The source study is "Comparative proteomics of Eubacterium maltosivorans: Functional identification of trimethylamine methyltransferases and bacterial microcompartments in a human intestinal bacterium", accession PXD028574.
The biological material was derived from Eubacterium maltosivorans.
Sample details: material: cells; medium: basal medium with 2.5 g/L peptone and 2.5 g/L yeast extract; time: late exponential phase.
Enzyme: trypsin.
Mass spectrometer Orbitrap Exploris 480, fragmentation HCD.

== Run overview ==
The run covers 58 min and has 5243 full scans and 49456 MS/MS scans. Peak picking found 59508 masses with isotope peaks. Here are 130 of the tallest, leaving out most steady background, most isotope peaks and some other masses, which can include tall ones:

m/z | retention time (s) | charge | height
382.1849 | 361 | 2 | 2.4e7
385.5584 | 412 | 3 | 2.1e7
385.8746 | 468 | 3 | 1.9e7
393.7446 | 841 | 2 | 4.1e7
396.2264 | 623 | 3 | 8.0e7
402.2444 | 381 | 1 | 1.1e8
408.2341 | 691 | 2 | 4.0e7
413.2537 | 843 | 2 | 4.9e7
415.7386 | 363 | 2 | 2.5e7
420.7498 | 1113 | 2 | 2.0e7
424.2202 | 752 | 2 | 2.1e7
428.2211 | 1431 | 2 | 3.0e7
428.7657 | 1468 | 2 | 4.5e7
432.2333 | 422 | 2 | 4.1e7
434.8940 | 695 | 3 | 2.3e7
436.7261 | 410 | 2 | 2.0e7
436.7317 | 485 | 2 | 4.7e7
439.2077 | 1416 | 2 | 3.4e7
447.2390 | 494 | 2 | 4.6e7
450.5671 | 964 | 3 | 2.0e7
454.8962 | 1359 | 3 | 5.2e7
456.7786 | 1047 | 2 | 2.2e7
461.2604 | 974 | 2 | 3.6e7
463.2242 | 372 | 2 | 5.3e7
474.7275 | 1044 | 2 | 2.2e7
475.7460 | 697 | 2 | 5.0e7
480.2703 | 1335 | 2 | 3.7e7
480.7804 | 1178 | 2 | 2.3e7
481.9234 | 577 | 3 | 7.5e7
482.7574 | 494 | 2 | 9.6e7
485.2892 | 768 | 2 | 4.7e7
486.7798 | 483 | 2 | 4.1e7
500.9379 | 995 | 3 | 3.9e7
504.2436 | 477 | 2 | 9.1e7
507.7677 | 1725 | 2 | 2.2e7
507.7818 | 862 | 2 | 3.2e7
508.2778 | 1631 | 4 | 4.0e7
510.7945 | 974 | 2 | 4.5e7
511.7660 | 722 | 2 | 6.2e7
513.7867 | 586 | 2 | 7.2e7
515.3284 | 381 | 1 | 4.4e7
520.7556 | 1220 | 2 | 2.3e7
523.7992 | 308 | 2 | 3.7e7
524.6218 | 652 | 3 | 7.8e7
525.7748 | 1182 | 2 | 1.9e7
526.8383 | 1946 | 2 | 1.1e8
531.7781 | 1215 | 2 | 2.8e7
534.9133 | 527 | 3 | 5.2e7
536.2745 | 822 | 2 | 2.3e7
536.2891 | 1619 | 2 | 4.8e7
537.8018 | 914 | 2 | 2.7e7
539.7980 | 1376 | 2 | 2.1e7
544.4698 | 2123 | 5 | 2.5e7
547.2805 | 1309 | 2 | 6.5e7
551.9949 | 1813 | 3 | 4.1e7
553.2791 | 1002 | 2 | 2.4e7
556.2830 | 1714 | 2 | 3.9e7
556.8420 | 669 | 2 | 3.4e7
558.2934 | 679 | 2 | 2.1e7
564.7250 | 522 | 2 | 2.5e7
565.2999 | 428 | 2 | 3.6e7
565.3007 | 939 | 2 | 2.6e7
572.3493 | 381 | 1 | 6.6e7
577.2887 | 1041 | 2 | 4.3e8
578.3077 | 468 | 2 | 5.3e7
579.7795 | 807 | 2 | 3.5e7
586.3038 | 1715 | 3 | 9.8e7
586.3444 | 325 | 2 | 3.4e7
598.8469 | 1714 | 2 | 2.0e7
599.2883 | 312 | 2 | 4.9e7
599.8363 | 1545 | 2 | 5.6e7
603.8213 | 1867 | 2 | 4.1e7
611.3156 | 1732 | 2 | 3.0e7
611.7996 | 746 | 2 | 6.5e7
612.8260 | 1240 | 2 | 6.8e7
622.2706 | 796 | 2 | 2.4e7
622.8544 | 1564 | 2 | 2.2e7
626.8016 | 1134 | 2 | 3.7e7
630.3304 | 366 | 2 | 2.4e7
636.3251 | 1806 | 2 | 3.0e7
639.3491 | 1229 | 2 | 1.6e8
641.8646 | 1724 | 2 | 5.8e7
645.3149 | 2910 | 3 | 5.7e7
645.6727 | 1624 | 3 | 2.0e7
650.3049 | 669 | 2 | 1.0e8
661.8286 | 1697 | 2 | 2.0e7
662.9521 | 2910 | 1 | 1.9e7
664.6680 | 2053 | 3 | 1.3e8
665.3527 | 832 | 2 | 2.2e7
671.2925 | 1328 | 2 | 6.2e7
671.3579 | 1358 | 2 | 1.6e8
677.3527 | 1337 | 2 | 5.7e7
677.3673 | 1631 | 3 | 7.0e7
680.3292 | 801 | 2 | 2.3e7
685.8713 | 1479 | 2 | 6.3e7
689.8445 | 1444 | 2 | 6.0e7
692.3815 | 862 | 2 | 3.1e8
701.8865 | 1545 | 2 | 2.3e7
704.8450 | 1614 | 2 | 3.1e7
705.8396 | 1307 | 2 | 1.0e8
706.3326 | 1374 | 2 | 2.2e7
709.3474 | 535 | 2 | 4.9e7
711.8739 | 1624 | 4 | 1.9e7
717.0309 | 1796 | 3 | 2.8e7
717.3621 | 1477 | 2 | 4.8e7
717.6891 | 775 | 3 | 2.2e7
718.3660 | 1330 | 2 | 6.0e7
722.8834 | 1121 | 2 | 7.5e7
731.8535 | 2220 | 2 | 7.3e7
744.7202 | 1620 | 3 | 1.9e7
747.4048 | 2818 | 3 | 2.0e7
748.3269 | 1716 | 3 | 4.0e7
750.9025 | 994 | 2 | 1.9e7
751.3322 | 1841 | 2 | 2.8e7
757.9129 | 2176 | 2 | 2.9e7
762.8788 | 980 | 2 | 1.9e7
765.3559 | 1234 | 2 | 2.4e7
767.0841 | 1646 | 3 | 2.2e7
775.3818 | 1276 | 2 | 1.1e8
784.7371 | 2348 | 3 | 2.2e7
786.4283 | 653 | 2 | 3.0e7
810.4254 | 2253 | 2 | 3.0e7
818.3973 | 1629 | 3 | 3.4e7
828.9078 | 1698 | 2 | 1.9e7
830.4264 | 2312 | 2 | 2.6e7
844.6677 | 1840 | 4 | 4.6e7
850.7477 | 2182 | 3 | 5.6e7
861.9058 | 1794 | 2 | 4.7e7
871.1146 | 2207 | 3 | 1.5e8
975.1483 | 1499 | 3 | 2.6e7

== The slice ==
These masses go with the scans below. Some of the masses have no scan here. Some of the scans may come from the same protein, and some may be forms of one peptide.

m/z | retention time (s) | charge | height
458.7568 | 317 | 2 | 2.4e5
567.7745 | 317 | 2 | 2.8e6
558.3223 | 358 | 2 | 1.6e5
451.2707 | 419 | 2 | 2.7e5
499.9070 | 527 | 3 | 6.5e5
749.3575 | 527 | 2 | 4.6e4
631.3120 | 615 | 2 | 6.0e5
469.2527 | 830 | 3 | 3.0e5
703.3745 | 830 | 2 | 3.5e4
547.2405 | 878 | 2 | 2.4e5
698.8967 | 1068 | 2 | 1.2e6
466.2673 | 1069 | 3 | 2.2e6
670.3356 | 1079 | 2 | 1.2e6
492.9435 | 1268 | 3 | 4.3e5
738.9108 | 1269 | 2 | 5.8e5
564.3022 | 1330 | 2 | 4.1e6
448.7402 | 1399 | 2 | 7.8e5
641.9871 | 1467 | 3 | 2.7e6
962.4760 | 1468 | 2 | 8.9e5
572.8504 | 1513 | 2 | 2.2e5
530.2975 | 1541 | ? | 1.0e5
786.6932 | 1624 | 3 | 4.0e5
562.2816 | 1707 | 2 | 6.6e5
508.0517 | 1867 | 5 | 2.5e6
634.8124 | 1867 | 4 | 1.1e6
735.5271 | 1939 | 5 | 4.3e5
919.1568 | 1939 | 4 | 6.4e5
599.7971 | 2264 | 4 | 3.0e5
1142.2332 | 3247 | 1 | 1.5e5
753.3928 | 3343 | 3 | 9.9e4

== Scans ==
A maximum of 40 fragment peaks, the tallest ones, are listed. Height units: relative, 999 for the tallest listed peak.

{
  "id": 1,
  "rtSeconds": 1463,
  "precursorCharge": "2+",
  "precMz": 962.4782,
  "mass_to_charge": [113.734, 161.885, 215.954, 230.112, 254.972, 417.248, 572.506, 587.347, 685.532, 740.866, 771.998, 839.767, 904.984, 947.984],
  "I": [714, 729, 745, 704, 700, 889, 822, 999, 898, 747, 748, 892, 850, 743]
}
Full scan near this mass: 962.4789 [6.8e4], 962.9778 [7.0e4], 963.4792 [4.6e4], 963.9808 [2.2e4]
Candidate sequences:
* DVTQNMDKYELGIAAQK (confidence 60%)
* anything else (confidence 40%)
From: Valine--tRNA ligase (valS, A0A4P9C404), if the peptide is right
Annotated peaks:
417.248: y4
587.347: y6
740.866: y13++

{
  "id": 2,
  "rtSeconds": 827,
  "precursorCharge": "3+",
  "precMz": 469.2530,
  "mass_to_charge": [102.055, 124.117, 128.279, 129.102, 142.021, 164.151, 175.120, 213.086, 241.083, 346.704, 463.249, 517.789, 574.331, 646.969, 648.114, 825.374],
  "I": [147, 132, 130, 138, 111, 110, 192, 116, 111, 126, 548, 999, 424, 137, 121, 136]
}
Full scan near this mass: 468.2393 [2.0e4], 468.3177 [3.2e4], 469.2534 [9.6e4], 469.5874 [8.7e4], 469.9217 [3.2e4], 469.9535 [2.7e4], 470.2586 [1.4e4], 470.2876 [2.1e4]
Candidate sequences:
* EELGREEFLKR (confidence 90%)
From: Valine--tRNA ligase (valS, A0A4P9C404)
Annotated peaks:
102.055: a1
175.120: y1
241.083: b2-H2O
346.704: y5++
463.249: precursor-H2O+++
517.789: y8++
574.331: y9++
825.374: b7-H2O

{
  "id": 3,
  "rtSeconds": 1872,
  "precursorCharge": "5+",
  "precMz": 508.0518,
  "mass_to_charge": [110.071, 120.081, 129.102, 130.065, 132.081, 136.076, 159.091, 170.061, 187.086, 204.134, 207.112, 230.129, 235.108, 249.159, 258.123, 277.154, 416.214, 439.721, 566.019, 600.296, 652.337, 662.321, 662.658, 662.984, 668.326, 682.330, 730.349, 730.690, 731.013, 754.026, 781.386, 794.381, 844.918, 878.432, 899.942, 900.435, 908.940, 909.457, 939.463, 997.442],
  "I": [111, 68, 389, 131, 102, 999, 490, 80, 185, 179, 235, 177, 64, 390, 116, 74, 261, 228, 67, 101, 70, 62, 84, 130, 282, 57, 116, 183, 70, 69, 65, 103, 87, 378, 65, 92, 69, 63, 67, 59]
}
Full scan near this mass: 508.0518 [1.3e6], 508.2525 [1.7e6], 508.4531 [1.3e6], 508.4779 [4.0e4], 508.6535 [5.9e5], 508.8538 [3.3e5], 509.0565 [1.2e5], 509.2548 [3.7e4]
Candidate sequences:
* IYAWWQEKDYFKPEVHPDGK (confidence 99%)
From: Valine--tRNA ligase (valS, A0A4P9C404)
Annotated peaks:
110.071: imm. H
120.081: imm. F
129.102: y1-H2O
136.076: imm. Y
159.091: imm. W
204.134: y2
207.112: internal YA-CO
230.129: internal AW-CO
235.108: internal YA
249.159: a2
258.123: internal AW
277.154: b2
416.214: y4
439.721: y8++
652.337: y6
668.326: y16+++
730.349: y17+++
730.690: y17+++ isotope
754.026: y18+++
781.386: y7
844.918: y14++
878.432: y8
899.942: y15-H2O++
900.435: y15-NH3++
908.940: y15++

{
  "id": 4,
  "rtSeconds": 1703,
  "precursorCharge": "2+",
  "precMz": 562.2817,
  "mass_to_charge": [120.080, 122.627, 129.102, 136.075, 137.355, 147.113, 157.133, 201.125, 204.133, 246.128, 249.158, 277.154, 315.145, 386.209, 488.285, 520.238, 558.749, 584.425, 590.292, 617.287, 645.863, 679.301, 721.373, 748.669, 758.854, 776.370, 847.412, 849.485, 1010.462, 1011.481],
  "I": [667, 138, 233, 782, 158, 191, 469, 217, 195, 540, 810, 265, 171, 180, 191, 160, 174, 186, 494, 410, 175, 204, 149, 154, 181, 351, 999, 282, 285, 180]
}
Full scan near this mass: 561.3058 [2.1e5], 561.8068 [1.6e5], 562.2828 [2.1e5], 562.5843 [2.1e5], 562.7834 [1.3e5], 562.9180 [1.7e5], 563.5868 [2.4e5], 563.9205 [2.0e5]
Candidate sequences:
* IYAWWQEK (confidence 95%)
From: Valine--tRNA ligase (valS, A0A4P9C404)
Annotated peaks:
129.102: y1-H2O
136.075: imm. Y
147.113: y1
249.158: a2
277.154: b2
315.145: internal WQ
386.209: y3-H2O
590.292: y4
776.370: y5
847.412: y6
1010.462: y7

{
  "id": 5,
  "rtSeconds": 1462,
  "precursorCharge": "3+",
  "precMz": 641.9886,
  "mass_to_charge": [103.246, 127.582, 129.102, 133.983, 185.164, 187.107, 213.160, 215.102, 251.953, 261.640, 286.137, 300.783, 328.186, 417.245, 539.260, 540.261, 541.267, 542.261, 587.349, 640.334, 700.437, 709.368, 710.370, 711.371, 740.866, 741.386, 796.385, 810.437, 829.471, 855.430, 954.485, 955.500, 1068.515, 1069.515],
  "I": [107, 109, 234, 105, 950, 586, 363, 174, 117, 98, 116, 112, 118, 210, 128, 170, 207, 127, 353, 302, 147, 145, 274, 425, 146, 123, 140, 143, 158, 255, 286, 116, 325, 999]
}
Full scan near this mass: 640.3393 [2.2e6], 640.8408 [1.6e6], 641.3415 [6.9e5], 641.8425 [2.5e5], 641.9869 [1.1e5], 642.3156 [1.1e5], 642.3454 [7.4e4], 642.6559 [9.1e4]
Candidate sequences:
* DVTQNMDKYELGIAAQK (confidence 90%)
From: Valine--tRNA ligase (valS, A0A4P9C404)
Annotated peaks:
129.102: y1-H2O
187.107: a2
215.102: b2
417.245: y4
587.349: y6
700.437: y7
740.866: y13++
796.385: y14-NH3++
829.471: y8
855.430: y15++

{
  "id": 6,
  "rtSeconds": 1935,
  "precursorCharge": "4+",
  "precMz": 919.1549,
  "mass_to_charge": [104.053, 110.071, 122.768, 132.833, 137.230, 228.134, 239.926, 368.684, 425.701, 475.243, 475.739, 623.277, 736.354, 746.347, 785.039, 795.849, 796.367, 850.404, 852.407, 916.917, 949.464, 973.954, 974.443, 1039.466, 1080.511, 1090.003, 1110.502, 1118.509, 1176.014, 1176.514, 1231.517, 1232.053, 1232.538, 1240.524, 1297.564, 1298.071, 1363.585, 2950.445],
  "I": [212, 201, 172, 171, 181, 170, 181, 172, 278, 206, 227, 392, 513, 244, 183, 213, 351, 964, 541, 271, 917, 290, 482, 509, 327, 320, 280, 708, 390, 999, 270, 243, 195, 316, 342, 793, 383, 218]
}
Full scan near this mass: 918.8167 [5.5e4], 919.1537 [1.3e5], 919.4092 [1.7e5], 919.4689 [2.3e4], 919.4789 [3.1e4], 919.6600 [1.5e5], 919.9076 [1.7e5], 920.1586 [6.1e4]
Candidate sequences:
* HNLEEINVMNEDGTMNELAGKYAGMDRYEC(+71.04)R (confidence 25%)
* anything else (confidence 75%)
From: Valine--tRNA ligase (valS, A0A4P9C404), if the peptide is right
Annotated peaks:
104.053: imm. M
110.071: imm. H
228.134: internal NL
368.684: b6++
425.701: b7++
475.243: b8++
623.277: b5
736.354: b6
795.849: y13++
850.404: b7
852.407: y14++
916.917: y15++
949.464: b8
973.954: y16++
1039.466: y17++
1080.511: b9
1090.003: y18++
1118.509: y19++
1176.014: y20++
1176.514: y20++ isotope
1231.517: y21-H2O++
1240.524: y21++
1297.564: y22++
1298.071: y22++ isotope

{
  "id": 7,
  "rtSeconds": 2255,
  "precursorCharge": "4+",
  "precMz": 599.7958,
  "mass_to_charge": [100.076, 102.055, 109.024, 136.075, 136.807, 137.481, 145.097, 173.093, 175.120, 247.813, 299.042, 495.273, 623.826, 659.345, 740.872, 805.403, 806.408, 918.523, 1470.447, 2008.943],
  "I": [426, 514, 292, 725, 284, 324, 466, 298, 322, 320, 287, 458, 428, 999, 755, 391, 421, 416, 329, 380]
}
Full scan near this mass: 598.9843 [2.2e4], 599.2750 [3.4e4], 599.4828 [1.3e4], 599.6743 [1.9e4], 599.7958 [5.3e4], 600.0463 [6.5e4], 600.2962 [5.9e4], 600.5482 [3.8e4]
Candidate sequences:
* TALSDAEVEYAEQAGHLWHIR (confidence 90%)
From: Valine--tRNA ligase (valS, A0A4P9C404)
Annotated peaks:
102.055: imm. E
136.075: imm. Y
145.097: a2
173.093: b2
175.120: y1
495.273: y8++
623.826: y10++
659.345: y11++
740.872: y12++
805.403: y13++
918.523: y7

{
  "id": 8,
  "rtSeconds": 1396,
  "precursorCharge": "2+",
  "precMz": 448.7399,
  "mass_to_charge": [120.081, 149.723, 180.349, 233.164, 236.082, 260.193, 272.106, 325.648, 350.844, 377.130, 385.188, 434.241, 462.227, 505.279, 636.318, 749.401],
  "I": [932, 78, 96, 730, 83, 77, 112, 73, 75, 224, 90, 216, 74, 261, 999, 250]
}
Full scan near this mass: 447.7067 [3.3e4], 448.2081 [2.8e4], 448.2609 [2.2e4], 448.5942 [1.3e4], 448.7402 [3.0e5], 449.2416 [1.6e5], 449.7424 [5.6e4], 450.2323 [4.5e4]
Candidate sequences:
* FLMAC(+71.04)IK (confidence 90%)
From: Valine--tRNA ligase (valS, A0A4P9C404)
Annotated peaks:
120.081: imm. F
233.164: a2
260.193: y2
377.130: internal MAC(+71.04)
434.241: y3
505.279: y4
636.318: y5
749.401: y6

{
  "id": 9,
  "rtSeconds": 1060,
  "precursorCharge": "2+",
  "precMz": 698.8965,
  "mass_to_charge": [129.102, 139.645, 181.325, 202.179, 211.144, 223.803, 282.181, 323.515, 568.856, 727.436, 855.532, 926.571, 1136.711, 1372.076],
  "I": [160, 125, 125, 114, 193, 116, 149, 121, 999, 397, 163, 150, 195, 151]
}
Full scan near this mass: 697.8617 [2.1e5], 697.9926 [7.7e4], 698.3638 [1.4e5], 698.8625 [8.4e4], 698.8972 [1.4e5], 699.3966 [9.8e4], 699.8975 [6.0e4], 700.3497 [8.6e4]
Candidate sequences:
* MEPLAKPAIEAVK (confidence 90%)
From: Valine--tRNA ligase (valS, A0A4P9C404)
Annotated peaks:
129.102: y1-H2O
211.144: internal PL
282.181: internal PLA
568.856: y11++
727.436: y7
855.532: y8
926.571: y9
1136.711: y11

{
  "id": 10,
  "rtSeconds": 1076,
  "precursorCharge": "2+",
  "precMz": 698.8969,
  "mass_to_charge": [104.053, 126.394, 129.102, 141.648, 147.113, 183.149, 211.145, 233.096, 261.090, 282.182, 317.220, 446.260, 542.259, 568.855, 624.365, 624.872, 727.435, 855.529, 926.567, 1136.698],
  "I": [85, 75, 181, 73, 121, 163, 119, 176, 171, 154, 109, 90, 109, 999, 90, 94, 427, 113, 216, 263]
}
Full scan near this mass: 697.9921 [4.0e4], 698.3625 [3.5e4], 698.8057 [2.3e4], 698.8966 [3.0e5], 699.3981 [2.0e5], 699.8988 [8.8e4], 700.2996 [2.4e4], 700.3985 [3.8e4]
The same precursor as scan 9 and at about the same time. Recurring here: that scan's y7, y8, y9, y11 and y11++.
Candidate sequences:
* MEPLAKPAIEAVK (confidence 99%)
From: Valine--tRNA ligase (valS, A0A4P9C404)
Annotated peaks:
104.053: imm. M
129.102: y1-H2O
147.113: y1
183.149: internal PL-CO
211.145: internal PL
233.096: a2
261.090: b2
282.182: internal PLA
317.220: y3
446.260: y4
542.259: b5
568.855: y11++
624.365: y12-H2O++
727.435: y7
855.529: y8
926.567: y9
1136.698: y11

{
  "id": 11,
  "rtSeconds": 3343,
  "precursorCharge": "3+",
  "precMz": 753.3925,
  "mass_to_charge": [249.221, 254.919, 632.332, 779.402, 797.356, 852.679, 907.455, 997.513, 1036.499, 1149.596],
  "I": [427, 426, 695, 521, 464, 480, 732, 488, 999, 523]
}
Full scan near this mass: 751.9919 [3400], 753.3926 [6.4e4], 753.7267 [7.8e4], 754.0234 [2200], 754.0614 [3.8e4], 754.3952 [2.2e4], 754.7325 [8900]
Candidate sequences:
* SLGNGIDPLEIIEQFSADALR (confidence 90%)
From: Valine--tRNA ligase (valS, A0A4P9C404)
Annotated peaks:
632.332: y6
779.402: y7
907.455: y8
1036.499: y9
1149.596: y10

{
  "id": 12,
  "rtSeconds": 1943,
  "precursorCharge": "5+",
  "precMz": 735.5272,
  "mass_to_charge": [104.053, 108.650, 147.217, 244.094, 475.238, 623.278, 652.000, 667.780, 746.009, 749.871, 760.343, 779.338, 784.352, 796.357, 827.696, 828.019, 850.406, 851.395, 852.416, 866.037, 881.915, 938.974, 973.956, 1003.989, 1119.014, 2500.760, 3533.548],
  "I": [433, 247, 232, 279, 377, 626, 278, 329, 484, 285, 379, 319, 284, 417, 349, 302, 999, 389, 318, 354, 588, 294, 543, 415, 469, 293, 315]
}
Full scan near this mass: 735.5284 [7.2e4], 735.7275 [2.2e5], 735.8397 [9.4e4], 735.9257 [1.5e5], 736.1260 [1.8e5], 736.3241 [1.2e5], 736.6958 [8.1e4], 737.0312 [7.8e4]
Candidate sequences:
* HNLEEINVMNEDGTMNELAGKYAGMDRYEC(+71.04)R (confidence 35%)
* anything else (confidence 65%)
From: Valine--tRNA ligase (valS, A0A4P9C404), if the peptide is right
Annotated peaks:
104.053: imm. M
244.094: internal NE
475.238: b8++
623.278: b5
667.780: y10++
746.009: y19+++
760.343: y12++
784.352: y20+++
850.406: b7
852.416: y14++
973.956: y16++

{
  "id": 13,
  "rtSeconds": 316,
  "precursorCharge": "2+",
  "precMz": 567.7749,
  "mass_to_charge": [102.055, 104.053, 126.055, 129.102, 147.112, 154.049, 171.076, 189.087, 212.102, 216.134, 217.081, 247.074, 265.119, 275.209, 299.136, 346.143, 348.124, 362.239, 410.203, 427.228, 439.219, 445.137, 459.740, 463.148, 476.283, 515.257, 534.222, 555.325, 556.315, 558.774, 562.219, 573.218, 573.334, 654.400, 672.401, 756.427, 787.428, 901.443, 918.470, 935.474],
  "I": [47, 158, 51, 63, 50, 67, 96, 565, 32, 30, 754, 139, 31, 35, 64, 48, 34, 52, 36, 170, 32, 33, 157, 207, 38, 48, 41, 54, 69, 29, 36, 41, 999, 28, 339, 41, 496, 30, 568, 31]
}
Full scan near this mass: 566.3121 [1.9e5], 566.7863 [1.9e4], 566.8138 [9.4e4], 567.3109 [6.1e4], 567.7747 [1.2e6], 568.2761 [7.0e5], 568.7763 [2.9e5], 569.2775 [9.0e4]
Candidate sequences:
* SEMDVPNSKK (confidence 99%)
From: Valine--tRNA ligase (valS, A0A4P9C404)
Annotated peaks:
102.055: imm. E
104.053: imm. M
129.102: y1-H2O
147.112: y1
189.087: a2
212.102: internal PN
216.134: internal SK
217.081: b2
247.074: internal MD
275.209: y2
299.136: internal PNS
346.143: internal MDV
348.124: b3
362.239: y3
427.228: internal PNSK
445.137: b4-H2O
459.740: y8++
463.148: b4
476.283: y4
515.257: y9-H2O++
534.222: a5
555.325: y5-H2O
556.315: y5-NH3
558.774: precursor-H2O++
562.219: b5
573.334: y5
654.400: y6-H2O
672.401: y6
787.428: y7
901.443: y8-NH3
918.470: y8

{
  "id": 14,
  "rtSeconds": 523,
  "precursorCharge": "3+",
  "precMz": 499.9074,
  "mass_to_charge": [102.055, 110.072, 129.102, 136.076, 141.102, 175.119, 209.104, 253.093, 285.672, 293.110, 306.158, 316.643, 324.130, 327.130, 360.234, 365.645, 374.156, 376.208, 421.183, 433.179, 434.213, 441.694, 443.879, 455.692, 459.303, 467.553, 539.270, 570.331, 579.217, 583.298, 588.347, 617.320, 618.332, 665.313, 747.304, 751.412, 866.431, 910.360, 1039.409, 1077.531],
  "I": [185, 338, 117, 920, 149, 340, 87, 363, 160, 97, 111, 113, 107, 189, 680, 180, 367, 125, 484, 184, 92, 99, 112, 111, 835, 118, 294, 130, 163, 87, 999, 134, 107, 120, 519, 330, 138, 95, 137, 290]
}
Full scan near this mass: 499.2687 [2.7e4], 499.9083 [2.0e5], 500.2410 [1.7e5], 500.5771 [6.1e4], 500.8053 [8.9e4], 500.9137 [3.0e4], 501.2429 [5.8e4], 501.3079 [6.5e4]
Candidate sequences:
* PAHDPNDYEVGKR (confidence 99%)
From: Valine--tRNA ligase (valS, A0A4P9C404)
Annotated peaks:
102.055: imm. E
110.072: imm. H
136.076: imm. Y
141.102: a2
175.119: y1
209.104: internal AH
253.093: internal HD
285.672: y5-H2O++
306.158: b3
316.643: b6++
324.130: internal AHD
327.130: internal DPN
360.234: y3
365.645: b7-NH3++
374.156: b7++
376.208: y6++
421.183: b4
443.879: y11+++
455.692: b8++
459.303: y4
467.553: y12+++
539.270: y9++
570.331: y5-H2O
588.347: y5
665.313: y11++
747.304: b7
751.412: y6
866.431: y7
910.360: b8
1039.409: b9
1077.531: y9

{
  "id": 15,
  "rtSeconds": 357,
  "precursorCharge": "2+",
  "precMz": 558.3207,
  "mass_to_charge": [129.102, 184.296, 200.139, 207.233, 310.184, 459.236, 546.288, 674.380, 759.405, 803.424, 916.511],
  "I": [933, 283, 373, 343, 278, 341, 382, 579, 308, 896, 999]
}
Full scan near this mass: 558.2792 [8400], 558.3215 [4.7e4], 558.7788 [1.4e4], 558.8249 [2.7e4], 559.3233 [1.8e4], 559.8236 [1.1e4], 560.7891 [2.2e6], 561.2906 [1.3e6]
Candidate sequences:
* AKLEKELER (confidence 90%)
From: Valine--tRNA ligase (valS, A0A4P9C404)
Annotated peaks:
200.139: b2
546.288: y4
674.380: y5
803.424: y6
916.511: y7

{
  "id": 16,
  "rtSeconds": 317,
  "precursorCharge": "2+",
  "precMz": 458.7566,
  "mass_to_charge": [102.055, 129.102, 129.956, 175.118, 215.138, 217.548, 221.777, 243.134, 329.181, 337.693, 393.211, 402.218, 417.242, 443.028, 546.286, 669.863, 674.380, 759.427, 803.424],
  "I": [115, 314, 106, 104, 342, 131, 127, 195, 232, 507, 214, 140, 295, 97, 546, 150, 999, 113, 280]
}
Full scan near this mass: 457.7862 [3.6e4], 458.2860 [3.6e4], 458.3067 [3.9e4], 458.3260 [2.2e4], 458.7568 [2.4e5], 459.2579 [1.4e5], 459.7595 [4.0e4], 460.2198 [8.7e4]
Against scan 15, the neutral mass is about 199.13 Da lighter. The peaks in common include that scan's y4, y5 and y6.
Candidate sequences:
* LEKELER (confidence 98%)
From: Valine--tRNA ligase (valS, A0A4P9C404)
Annotated peaks:
102.055: imm. E
175.118: y1
215.138: a2
243.134: b2
329.181: y5-NH3++
337.693: y5++
393.211: y6-H2O++
402.218: y6++
417.242: y3
546.286: y4
674.380: y5
803.424: y6

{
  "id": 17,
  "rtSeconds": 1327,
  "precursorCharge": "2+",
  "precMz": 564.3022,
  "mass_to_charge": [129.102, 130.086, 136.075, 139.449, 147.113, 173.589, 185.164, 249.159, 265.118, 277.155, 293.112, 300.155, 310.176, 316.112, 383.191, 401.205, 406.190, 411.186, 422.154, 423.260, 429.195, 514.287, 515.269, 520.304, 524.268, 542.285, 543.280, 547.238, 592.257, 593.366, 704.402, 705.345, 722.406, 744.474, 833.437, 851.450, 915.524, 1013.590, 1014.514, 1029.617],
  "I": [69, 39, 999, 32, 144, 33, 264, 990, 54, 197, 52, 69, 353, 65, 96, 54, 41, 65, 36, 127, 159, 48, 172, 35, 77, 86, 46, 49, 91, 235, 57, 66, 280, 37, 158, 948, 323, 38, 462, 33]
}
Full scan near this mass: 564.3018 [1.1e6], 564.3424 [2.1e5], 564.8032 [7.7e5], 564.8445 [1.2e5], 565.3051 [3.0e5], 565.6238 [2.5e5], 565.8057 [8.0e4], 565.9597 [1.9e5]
Candidate sequences:
* LYEEGLIYK (confidence 99%)
From: Valine--tRNA ligase (valS, A0A4P9C404)
Annotated peaks:
129.102: y1-H2O
130.086: y1-NH3
136.075: imm. Y
147.113: y1
249.159: a2
265.118: internal YE-CO
277.155: b2
293.112: internal YE
300.155: internal EGL
310.176: y2
316.112: internal EEG
422.154: internal YEE
423.260: y3
429.195: internal EEGL
592.257: b5
593.366: y5
704.402: y6-H2O
705.345: b6
722.406: y6
833.437: y7-H2O
851.450: y7
1014.514: y8

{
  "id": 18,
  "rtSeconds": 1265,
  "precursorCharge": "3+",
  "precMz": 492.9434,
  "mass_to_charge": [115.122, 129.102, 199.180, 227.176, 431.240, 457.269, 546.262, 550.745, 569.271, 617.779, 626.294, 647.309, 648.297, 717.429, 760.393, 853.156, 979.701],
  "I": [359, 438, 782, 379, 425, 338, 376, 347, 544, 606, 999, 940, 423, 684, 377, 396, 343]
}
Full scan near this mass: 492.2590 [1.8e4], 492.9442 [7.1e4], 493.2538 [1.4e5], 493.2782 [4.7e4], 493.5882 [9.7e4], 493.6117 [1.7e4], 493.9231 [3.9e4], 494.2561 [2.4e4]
Candidate sequences:
* KTQLFVITDNAAR (confidence 90%)
From: Valine--tRNA ligase (valS, A0A4P9C404)
Annotated peaks:
431.240: y4
546.262: y5
647.309: y6
717.429: b6
760.393: y7

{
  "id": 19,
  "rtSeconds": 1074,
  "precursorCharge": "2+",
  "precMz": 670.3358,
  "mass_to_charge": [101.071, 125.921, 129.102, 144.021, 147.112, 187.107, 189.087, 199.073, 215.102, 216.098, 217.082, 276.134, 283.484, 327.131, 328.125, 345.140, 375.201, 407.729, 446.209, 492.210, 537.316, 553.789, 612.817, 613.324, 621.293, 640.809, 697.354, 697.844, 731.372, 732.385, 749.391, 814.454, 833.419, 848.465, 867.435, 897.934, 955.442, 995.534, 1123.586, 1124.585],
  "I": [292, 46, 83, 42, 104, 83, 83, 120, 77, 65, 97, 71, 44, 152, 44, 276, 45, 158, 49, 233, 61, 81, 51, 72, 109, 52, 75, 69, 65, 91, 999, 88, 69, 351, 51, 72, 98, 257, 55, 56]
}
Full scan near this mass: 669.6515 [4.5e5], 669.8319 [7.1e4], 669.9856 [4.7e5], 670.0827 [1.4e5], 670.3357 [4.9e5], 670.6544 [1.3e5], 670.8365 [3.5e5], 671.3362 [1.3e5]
Candidate sequences:
* DTQFVPDRFSK (confidence 99%)
From: Valine--tRNA ligase (valS, A0A4P9C404)
Annotated peaks:
101.071: imm. Q
129.102: y1-H2O
147.112: y1
189.087: a2
199.073: b2-H2O
217.082: b2
276.134: internal QF
327.131: b3-H2O
345.140: b3
375.201: y6++
492.210: b4
537.316: y4
553.789: y9-NH3++
612.817: y10++
613.324: y10++ isotope
731.372: y6-H2O
749.391: y6
848.465: y7
995.534: y8
1123.586: y9
1124.585: y9 isotope

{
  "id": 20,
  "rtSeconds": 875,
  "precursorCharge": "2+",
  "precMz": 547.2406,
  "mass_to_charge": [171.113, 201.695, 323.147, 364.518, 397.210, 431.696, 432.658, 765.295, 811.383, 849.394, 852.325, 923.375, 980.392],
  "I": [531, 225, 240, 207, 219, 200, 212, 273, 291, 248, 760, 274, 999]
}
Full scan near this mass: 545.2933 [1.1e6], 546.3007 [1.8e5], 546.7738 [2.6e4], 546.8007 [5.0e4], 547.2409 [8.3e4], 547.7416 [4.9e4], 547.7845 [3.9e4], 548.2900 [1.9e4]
Candidate sequences:
* LGASC(+71.04)DWDR (confidence 70%)
* anything else (confidence 30%)
From: Valine--tRNA ligase (valS, A0A4P9C404), if the peptide is right
Annotated peaks:
171.113: b2
765.295: y5
852.325: y6
923.375: y7
980.392: y8

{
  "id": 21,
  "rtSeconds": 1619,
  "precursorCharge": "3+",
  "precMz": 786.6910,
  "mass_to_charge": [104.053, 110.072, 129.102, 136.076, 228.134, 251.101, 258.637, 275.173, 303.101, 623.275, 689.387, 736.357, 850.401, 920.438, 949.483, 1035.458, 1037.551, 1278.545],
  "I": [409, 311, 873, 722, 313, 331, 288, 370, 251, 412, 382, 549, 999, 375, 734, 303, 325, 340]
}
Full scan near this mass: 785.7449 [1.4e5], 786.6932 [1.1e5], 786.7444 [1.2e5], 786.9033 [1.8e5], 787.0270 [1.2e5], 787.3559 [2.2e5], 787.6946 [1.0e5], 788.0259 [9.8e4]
Candidate sequences:
* HNLEEINVMNEDGTMNELAGK (confidence 90%)
From: Valine--tRNA ligase (valS, A0A4P9C404)
Annotated peaks:
104.053: imm. M
110.072: imm. H
129.102: y1-H2O
228.134: internal NL
275.173: y3
623.275: b5
736.357: b6
850.401: b7
920.438: y9
949.483: b8
1035.458: y10
1278.545: y12

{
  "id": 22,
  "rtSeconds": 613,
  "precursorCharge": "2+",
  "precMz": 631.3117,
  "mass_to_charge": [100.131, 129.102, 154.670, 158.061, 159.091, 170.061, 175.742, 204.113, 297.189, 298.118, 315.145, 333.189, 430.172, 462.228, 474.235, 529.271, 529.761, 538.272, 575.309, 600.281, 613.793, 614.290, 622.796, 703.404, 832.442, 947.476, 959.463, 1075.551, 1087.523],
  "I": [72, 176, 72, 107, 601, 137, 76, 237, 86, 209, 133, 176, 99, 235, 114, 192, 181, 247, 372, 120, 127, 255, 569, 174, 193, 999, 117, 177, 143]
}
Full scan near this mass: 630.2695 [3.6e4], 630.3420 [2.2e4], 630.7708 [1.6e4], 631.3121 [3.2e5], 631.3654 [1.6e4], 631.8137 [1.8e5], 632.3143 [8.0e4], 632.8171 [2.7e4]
Candidate sequences:
* WQDEKLEASR (confidence 99%)
From: Valine--tRNA ligase (valS, A0A4P9C404)
Annotated peaks:
159.091: imm. W
298.118: b2-NH3
315.145: b2
333.189: y3
430.172: b3
462.228: y4
474.235: y8++
529.271: y9-H2O++
529.761: y9-NH3++
538.272: y9++
575.309: y5
622.796: precursor-NH3++
703.404: y6
832.442: y7
947.476: y8
1075.551: y9
1087.523: b9

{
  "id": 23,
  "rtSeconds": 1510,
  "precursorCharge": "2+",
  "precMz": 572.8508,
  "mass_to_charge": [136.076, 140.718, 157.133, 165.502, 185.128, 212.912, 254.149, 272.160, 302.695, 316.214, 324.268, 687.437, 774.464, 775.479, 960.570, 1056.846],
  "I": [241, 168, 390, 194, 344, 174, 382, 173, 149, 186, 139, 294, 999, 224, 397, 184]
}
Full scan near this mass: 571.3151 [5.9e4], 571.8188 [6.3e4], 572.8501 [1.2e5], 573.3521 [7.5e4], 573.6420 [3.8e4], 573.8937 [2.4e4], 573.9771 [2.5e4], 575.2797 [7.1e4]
Candidate sequences:
* LASVSGISAIVK (confidence 90%)
From: Valine--tRNA ligase (valS, A0A4P9C404)
Annotated peaks:
157.133: a2
185.128: b2
254.149: b3-H2O
272.160: b3
687.437: y7
774.464: y8
960.570: y10

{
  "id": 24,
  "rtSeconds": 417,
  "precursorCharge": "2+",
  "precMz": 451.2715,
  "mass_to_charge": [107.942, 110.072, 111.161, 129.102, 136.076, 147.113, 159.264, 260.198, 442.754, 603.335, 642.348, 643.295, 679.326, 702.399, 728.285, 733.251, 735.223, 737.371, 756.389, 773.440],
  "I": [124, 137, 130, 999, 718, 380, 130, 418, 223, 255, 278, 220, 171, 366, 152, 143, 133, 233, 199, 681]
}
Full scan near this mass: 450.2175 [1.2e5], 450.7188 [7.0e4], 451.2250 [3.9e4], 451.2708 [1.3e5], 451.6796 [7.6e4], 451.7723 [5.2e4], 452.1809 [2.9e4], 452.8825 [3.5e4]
Candidate sequences:
* KAVVEDLK (confidence 99%)
From: Valine--tRNA ligase (valS, A0A4P9C404)
Annotated peaks:
129.102: y1-H2O
147.113: y1
260.198: y2
442.754: precursor-NH3++
603.335: y5
642.348: b6
702.399: y6
773.440: y7

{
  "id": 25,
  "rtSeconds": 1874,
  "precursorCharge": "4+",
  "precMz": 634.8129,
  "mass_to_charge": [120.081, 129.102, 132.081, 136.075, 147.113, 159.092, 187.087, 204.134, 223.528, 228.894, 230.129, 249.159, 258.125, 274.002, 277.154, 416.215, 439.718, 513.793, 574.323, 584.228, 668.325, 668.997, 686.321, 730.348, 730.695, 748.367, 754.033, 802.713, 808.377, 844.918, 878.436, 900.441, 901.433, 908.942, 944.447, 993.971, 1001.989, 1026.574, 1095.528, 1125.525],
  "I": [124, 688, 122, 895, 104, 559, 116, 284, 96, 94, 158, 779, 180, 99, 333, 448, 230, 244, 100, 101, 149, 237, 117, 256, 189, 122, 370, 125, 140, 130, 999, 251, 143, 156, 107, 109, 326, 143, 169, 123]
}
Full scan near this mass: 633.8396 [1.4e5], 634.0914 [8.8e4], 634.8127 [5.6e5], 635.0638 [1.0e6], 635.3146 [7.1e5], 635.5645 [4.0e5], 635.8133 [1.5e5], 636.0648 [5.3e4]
Same neutral mass as scan 3, at another charge and at about the same time. Shared peaks include scan 3's y4, y8, y8++, y14++, y15++, y16+++, y17+++ and y18+++.
Candidate sequences:
* IYAWWQEKDYFKPEVHPDGK (confidence 99%)
From: Valine--tRNA ligase (valS, A0A4P9C404)
Annotated peaks:
120.081: imm. F
129.102: y1-H2O
136.075: imm. Y
147.113: y1
159.092: imm. W
204.134: y2
230.129: internal AW-CO
249.159: a2
258.125: internal AW
277.154: b2
416.215: y4
439.718: y8++
668.325: y16+++
730.348: y17+++
754.033: y18+++
808.377: y19+++
844.918: y14++
878.436: y8
900.441: y15-NH3++
908.942: y15++
1001.989: y16++

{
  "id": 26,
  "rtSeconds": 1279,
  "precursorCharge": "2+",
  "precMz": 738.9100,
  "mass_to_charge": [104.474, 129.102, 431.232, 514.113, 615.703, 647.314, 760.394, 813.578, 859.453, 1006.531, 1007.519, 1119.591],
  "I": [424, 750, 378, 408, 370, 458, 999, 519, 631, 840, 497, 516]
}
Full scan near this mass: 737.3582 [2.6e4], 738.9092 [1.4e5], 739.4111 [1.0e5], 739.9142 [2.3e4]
Same neutral mass as scan 18, in a different charge state and at about the same time. The peaks in common include that scan's y4, y6 and y7.
Candidate sequences:
* KTQLFVITDNAAR (confidence 90%)
From: Valine--tRNA ligase (valS, A0A4P9C404)
Annotated peaks:
431.232: y4
647.314: y6
760.394: y7
859.453: y8
1006.531: y9

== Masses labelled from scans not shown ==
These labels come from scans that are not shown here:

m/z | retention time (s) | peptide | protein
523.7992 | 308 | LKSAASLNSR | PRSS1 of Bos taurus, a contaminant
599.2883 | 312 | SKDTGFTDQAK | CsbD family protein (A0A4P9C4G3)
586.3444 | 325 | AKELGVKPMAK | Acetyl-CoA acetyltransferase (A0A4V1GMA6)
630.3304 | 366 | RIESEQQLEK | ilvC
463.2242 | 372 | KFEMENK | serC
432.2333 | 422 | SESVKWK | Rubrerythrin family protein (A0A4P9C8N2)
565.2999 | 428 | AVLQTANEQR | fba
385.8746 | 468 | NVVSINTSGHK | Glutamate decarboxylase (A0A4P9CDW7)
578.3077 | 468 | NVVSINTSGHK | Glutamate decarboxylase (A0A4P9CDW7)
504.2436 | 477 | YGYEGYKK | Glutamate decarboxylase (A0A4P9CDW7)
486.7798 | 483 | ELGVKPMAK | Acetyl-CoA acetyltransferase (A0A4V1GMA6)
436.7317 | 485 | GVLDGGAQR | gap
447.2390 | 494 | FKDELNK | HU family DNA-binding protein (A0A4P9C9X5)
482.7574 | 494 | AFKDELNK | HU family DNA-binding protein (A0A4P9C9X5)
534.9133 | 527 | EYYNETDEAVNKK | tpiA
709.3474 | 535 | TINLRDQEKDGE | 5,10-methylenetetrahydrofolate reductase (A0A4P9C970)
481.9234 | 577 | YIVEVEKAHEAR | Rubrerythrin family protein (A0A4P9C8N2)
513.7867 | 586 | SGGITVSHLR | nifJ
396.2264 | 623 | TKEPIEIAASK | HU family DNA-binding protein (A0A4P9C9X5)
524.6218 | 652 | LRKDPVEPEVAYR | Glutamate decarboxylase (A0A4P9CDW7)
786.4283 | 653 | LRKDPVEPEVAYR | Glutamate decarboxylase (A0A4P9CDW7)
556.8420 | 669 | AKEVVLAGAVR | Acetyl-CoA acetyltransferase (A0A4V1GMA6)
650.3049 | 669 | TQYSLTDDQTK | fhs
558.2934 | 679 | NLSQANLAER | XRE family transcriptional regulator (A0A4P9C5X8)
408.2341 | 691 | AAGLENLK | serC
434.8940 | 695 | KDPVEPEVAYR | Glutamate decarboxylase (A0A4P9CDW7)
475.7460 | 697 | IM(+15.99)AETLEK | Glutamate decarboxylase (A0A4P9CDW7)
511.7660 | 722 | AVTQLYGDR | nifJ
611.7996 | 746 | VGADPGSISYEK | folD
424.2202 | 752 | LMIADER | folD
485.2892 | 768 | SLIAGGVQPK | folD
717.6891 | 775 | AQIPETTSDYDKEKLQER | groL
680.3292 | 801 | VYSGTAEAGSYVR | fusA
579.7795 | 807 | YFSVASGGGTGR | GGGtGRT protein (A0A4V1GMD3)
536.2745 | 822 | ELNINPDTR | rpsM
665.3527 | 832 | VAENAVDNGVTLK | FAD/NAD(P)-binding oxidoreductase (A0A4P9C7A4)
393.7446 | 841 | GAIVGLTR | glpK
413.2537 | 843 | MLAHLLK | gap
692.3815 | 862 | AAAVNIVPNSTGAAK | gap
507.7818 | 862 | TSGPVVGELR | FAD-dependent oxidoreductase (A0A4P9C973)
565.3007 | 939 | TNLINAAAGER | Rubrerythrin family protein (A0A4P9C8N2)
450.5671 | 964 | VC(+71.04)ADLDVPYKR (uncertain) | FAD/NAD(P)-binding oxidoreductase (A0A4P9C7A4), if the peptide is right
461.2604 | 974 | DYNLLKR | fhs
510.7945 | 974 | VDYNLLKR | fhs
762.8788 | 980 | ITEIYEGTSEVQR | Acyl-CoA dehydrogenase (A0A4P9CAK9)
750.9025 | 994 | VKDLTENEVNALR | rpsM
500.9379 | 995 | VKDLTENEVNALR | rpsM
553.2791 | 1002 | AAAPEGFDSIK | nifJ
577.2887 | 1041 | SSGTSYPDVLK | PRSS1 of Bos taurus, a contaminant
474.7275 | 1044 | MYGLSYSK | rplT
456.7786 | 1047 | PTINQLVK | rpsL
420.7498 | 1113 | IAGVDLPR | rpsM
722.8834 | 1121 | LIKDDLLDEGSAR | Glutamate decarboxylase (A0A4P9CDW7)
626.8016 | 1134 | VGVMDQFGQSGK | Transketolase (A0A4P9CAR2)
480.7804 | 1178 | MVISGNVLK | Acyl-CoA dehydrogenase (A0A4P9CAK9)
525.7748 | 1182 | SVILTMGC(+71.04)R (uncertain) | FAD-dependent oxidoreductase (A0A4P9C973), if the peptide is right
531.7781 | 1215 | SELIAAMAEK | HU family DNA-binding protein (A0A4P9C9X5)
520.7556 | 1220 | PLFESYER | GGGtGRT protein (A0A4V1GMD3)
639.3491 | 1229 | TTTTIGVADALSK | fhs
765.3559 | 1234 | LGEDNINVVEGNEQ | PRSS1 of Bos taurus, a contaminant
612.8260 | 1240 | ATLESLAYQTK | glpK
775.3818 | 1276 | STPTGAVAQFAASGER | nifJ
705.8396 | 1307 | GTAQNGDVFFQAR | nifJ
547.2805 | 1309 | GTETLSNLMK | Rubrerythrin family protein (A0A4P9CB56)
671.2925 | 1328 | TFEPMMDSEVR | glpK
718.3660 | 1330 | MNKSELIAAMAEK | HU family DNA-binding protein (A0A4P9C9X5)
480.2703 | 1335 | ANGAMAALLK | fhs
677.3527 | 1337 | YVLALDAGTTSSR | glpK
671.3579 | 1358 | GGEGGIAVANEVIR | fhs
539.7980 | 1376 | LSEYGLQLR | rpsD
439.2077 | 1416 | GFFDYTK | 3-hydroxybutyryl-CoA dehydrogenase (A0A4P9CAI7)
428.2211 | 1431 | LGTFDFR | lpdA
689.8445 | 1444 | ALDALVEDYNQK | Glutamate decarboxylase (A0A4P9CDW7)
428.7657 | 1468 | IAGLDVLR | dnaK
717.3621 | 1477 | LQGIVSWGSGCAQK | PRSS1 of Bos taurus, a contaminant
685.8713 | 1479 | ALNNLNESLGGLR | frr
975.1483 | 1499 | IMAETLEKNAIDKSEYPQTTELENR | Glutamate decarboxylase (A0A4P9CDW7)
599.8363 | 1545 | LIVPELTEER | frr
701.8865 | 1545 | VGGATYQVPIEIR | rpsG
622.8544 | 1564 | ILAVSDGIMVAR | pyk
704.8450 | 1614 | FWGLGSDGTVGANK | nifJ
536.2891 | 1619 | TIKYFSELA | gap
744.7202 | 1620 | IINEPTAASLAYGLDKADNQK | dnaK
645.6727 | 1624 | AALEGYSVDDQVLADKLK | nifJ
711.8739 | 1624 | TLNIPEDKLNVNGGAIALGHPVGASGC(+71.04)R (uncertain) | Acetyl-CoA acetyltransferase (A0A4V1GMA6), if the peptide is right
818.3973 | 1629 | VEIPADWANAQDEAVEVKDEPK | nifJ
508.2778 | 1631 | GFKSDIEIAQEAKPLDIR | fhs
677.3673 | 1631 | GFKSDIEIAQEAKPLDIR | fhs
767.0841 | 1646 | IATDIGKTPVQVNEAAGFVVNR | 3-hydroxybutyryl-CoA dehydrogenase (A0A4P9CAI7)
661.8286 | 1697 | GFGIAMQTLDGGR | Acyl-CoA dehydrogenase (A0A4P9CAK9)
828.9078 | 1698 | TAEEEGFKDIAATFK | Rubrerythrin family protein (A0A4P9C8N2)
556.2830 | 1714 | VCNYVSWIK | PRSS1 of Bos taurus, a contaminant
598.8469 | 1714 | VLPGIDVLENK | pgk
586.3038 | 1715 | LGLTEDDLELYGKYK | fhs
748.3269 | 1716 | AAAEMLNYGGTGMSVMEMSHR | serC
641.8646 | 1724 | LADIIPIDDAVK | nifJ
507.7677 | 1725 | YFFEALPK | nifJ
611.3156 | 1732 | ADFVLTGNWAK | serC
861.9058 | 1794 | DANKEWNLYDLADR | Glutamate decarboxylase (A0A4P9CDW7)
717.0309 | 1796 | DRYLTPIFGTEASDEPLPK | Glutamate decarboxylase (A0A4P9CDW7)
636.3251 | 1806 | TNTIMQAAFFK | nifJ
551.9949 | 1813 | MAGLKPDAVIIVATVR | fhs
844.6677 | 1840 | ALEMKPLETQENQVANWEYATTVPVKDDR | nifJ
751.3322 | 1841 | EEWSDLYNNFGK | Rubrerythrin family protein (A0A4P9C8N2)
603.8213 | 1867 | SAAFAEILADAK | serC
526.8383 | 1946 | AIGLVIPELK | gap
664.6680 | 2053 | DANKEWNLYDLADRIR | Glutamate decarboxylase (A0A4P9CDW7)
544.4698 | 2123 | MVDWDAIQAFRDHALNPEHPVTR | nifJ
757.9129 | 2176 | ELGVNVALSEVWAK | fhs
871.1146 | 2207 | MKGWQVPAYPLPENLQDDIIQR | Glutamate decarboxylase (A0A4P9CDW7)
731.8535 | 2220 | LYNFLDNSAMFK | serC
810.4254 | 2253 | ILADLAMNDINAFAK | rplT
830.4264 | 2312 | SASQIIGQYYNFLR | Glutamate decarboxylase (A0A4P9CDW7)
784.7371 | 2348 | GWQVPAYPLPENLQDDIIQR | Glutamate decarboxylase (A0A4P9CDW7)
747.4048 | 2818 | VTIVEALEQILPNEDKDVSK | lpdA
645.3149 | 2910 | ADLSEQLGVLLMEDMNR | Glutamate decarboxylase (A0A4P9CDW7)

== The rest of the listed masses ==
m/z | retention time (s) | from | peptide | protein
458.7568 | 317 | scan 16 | LEKELER | valS
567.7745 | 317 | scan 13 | SEMDVPNSKK | valS
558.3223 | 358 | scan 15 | AKLEKELER | valS
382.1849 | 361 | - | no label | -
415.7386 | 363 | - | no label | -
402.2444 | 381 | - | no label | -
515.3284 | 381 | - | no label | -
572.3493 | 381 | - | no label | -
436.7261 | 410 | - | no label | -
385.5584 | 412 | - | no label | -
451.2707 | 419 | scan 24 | KAVVEDLK | valS
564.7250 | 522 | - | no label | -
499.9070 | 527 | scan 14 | PAHDPNDYEVGKR | valS
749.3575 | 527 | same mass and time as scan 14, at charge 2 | PAHDPNDYEVGKR | valS
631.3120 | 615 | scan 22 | WQDEKLEASR | valS
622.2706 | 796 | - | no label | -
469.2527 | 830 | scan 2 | EELGREEFLKR | valS
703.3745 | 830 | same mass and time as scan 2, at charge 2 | EELGREEFLKR | valS
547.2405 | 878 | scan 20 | LGASC(+71.04)DWDR (uncertain) | valS, if the peptide is right
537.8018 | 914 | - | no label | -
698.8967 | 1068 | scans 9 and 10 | MEPLAKPAIEAVK | valS
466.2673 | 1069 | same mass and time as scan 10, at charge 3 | MEPLAKPAIEAVK | valS
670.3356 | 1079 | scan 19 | DTQFVPDRFSK | valS
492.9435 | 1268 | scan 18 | KTQLFVITDNAAR | valS
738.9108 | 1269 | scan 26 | KTQLFVITDNAAR | valS
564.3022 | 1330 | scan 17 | LYEEGLIYK | valS
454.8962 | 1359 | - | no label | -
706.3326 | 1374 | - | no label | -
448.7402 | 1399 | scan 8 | FLMAC(+71.04)IK | valS
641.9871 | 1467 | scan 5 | DVTQNMDKYELGIAAQK | valS
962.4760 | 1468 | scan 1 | DVTQNMDKYELGIAAQK (uncertain) | valS, if the peptide is right
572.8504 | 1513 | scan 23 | LASVSGISAIVK | valS
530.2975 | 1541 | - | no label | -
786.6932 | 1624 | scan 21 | HNLEEINVMNEDGTMNELAGK | valS
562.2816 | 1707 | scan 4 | IYAWWQEK | valS
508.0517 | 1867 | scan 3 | IYAWWQEKDYFKPEVHPDGK | valS
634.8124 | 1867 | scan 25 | IYAWWQEKDYFKPEVHPDGK | valS
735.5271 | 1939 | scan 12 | HNLEEINVMNEDGTMNELAGKYAGMDRYEC(+71.04)R (only a guess) | valS, if the peptide is right
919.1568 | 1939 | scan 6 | HNLEEINVMNEDGTMNELAGKYAGMDRYEC(+71.04)R (only a guess) | valS, if the peptide is right
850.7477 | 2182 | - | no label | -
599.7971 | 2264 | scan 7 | TALSDAEVEYAEQAGHLWHIR | valS
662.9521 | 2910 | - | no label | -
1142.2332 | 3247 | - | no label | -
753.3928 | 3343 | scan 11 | SLGNGIDPLEIIEQFSADALR | valS

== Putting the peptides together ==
- Scans 2, 3, 4, 5, 7, 8, 9, 10, 11, 13, 14, 15, 16, 17, 18, 19, 21, 22, 23, 24, 25 and 26: 19 peptides of Valine--tRNA ligase (valS, A0A4P9C404). These scans cover residues 18-37, 107-117, 164-172, 185-205, 278-311, 322-329, 366-378, 381-391, 530-550, 565-574, 623-639, 731-737, 744-765, 779-790 and 829-837 of its 882 residues. Scans 1, 6, 12 and 20 may belong here too.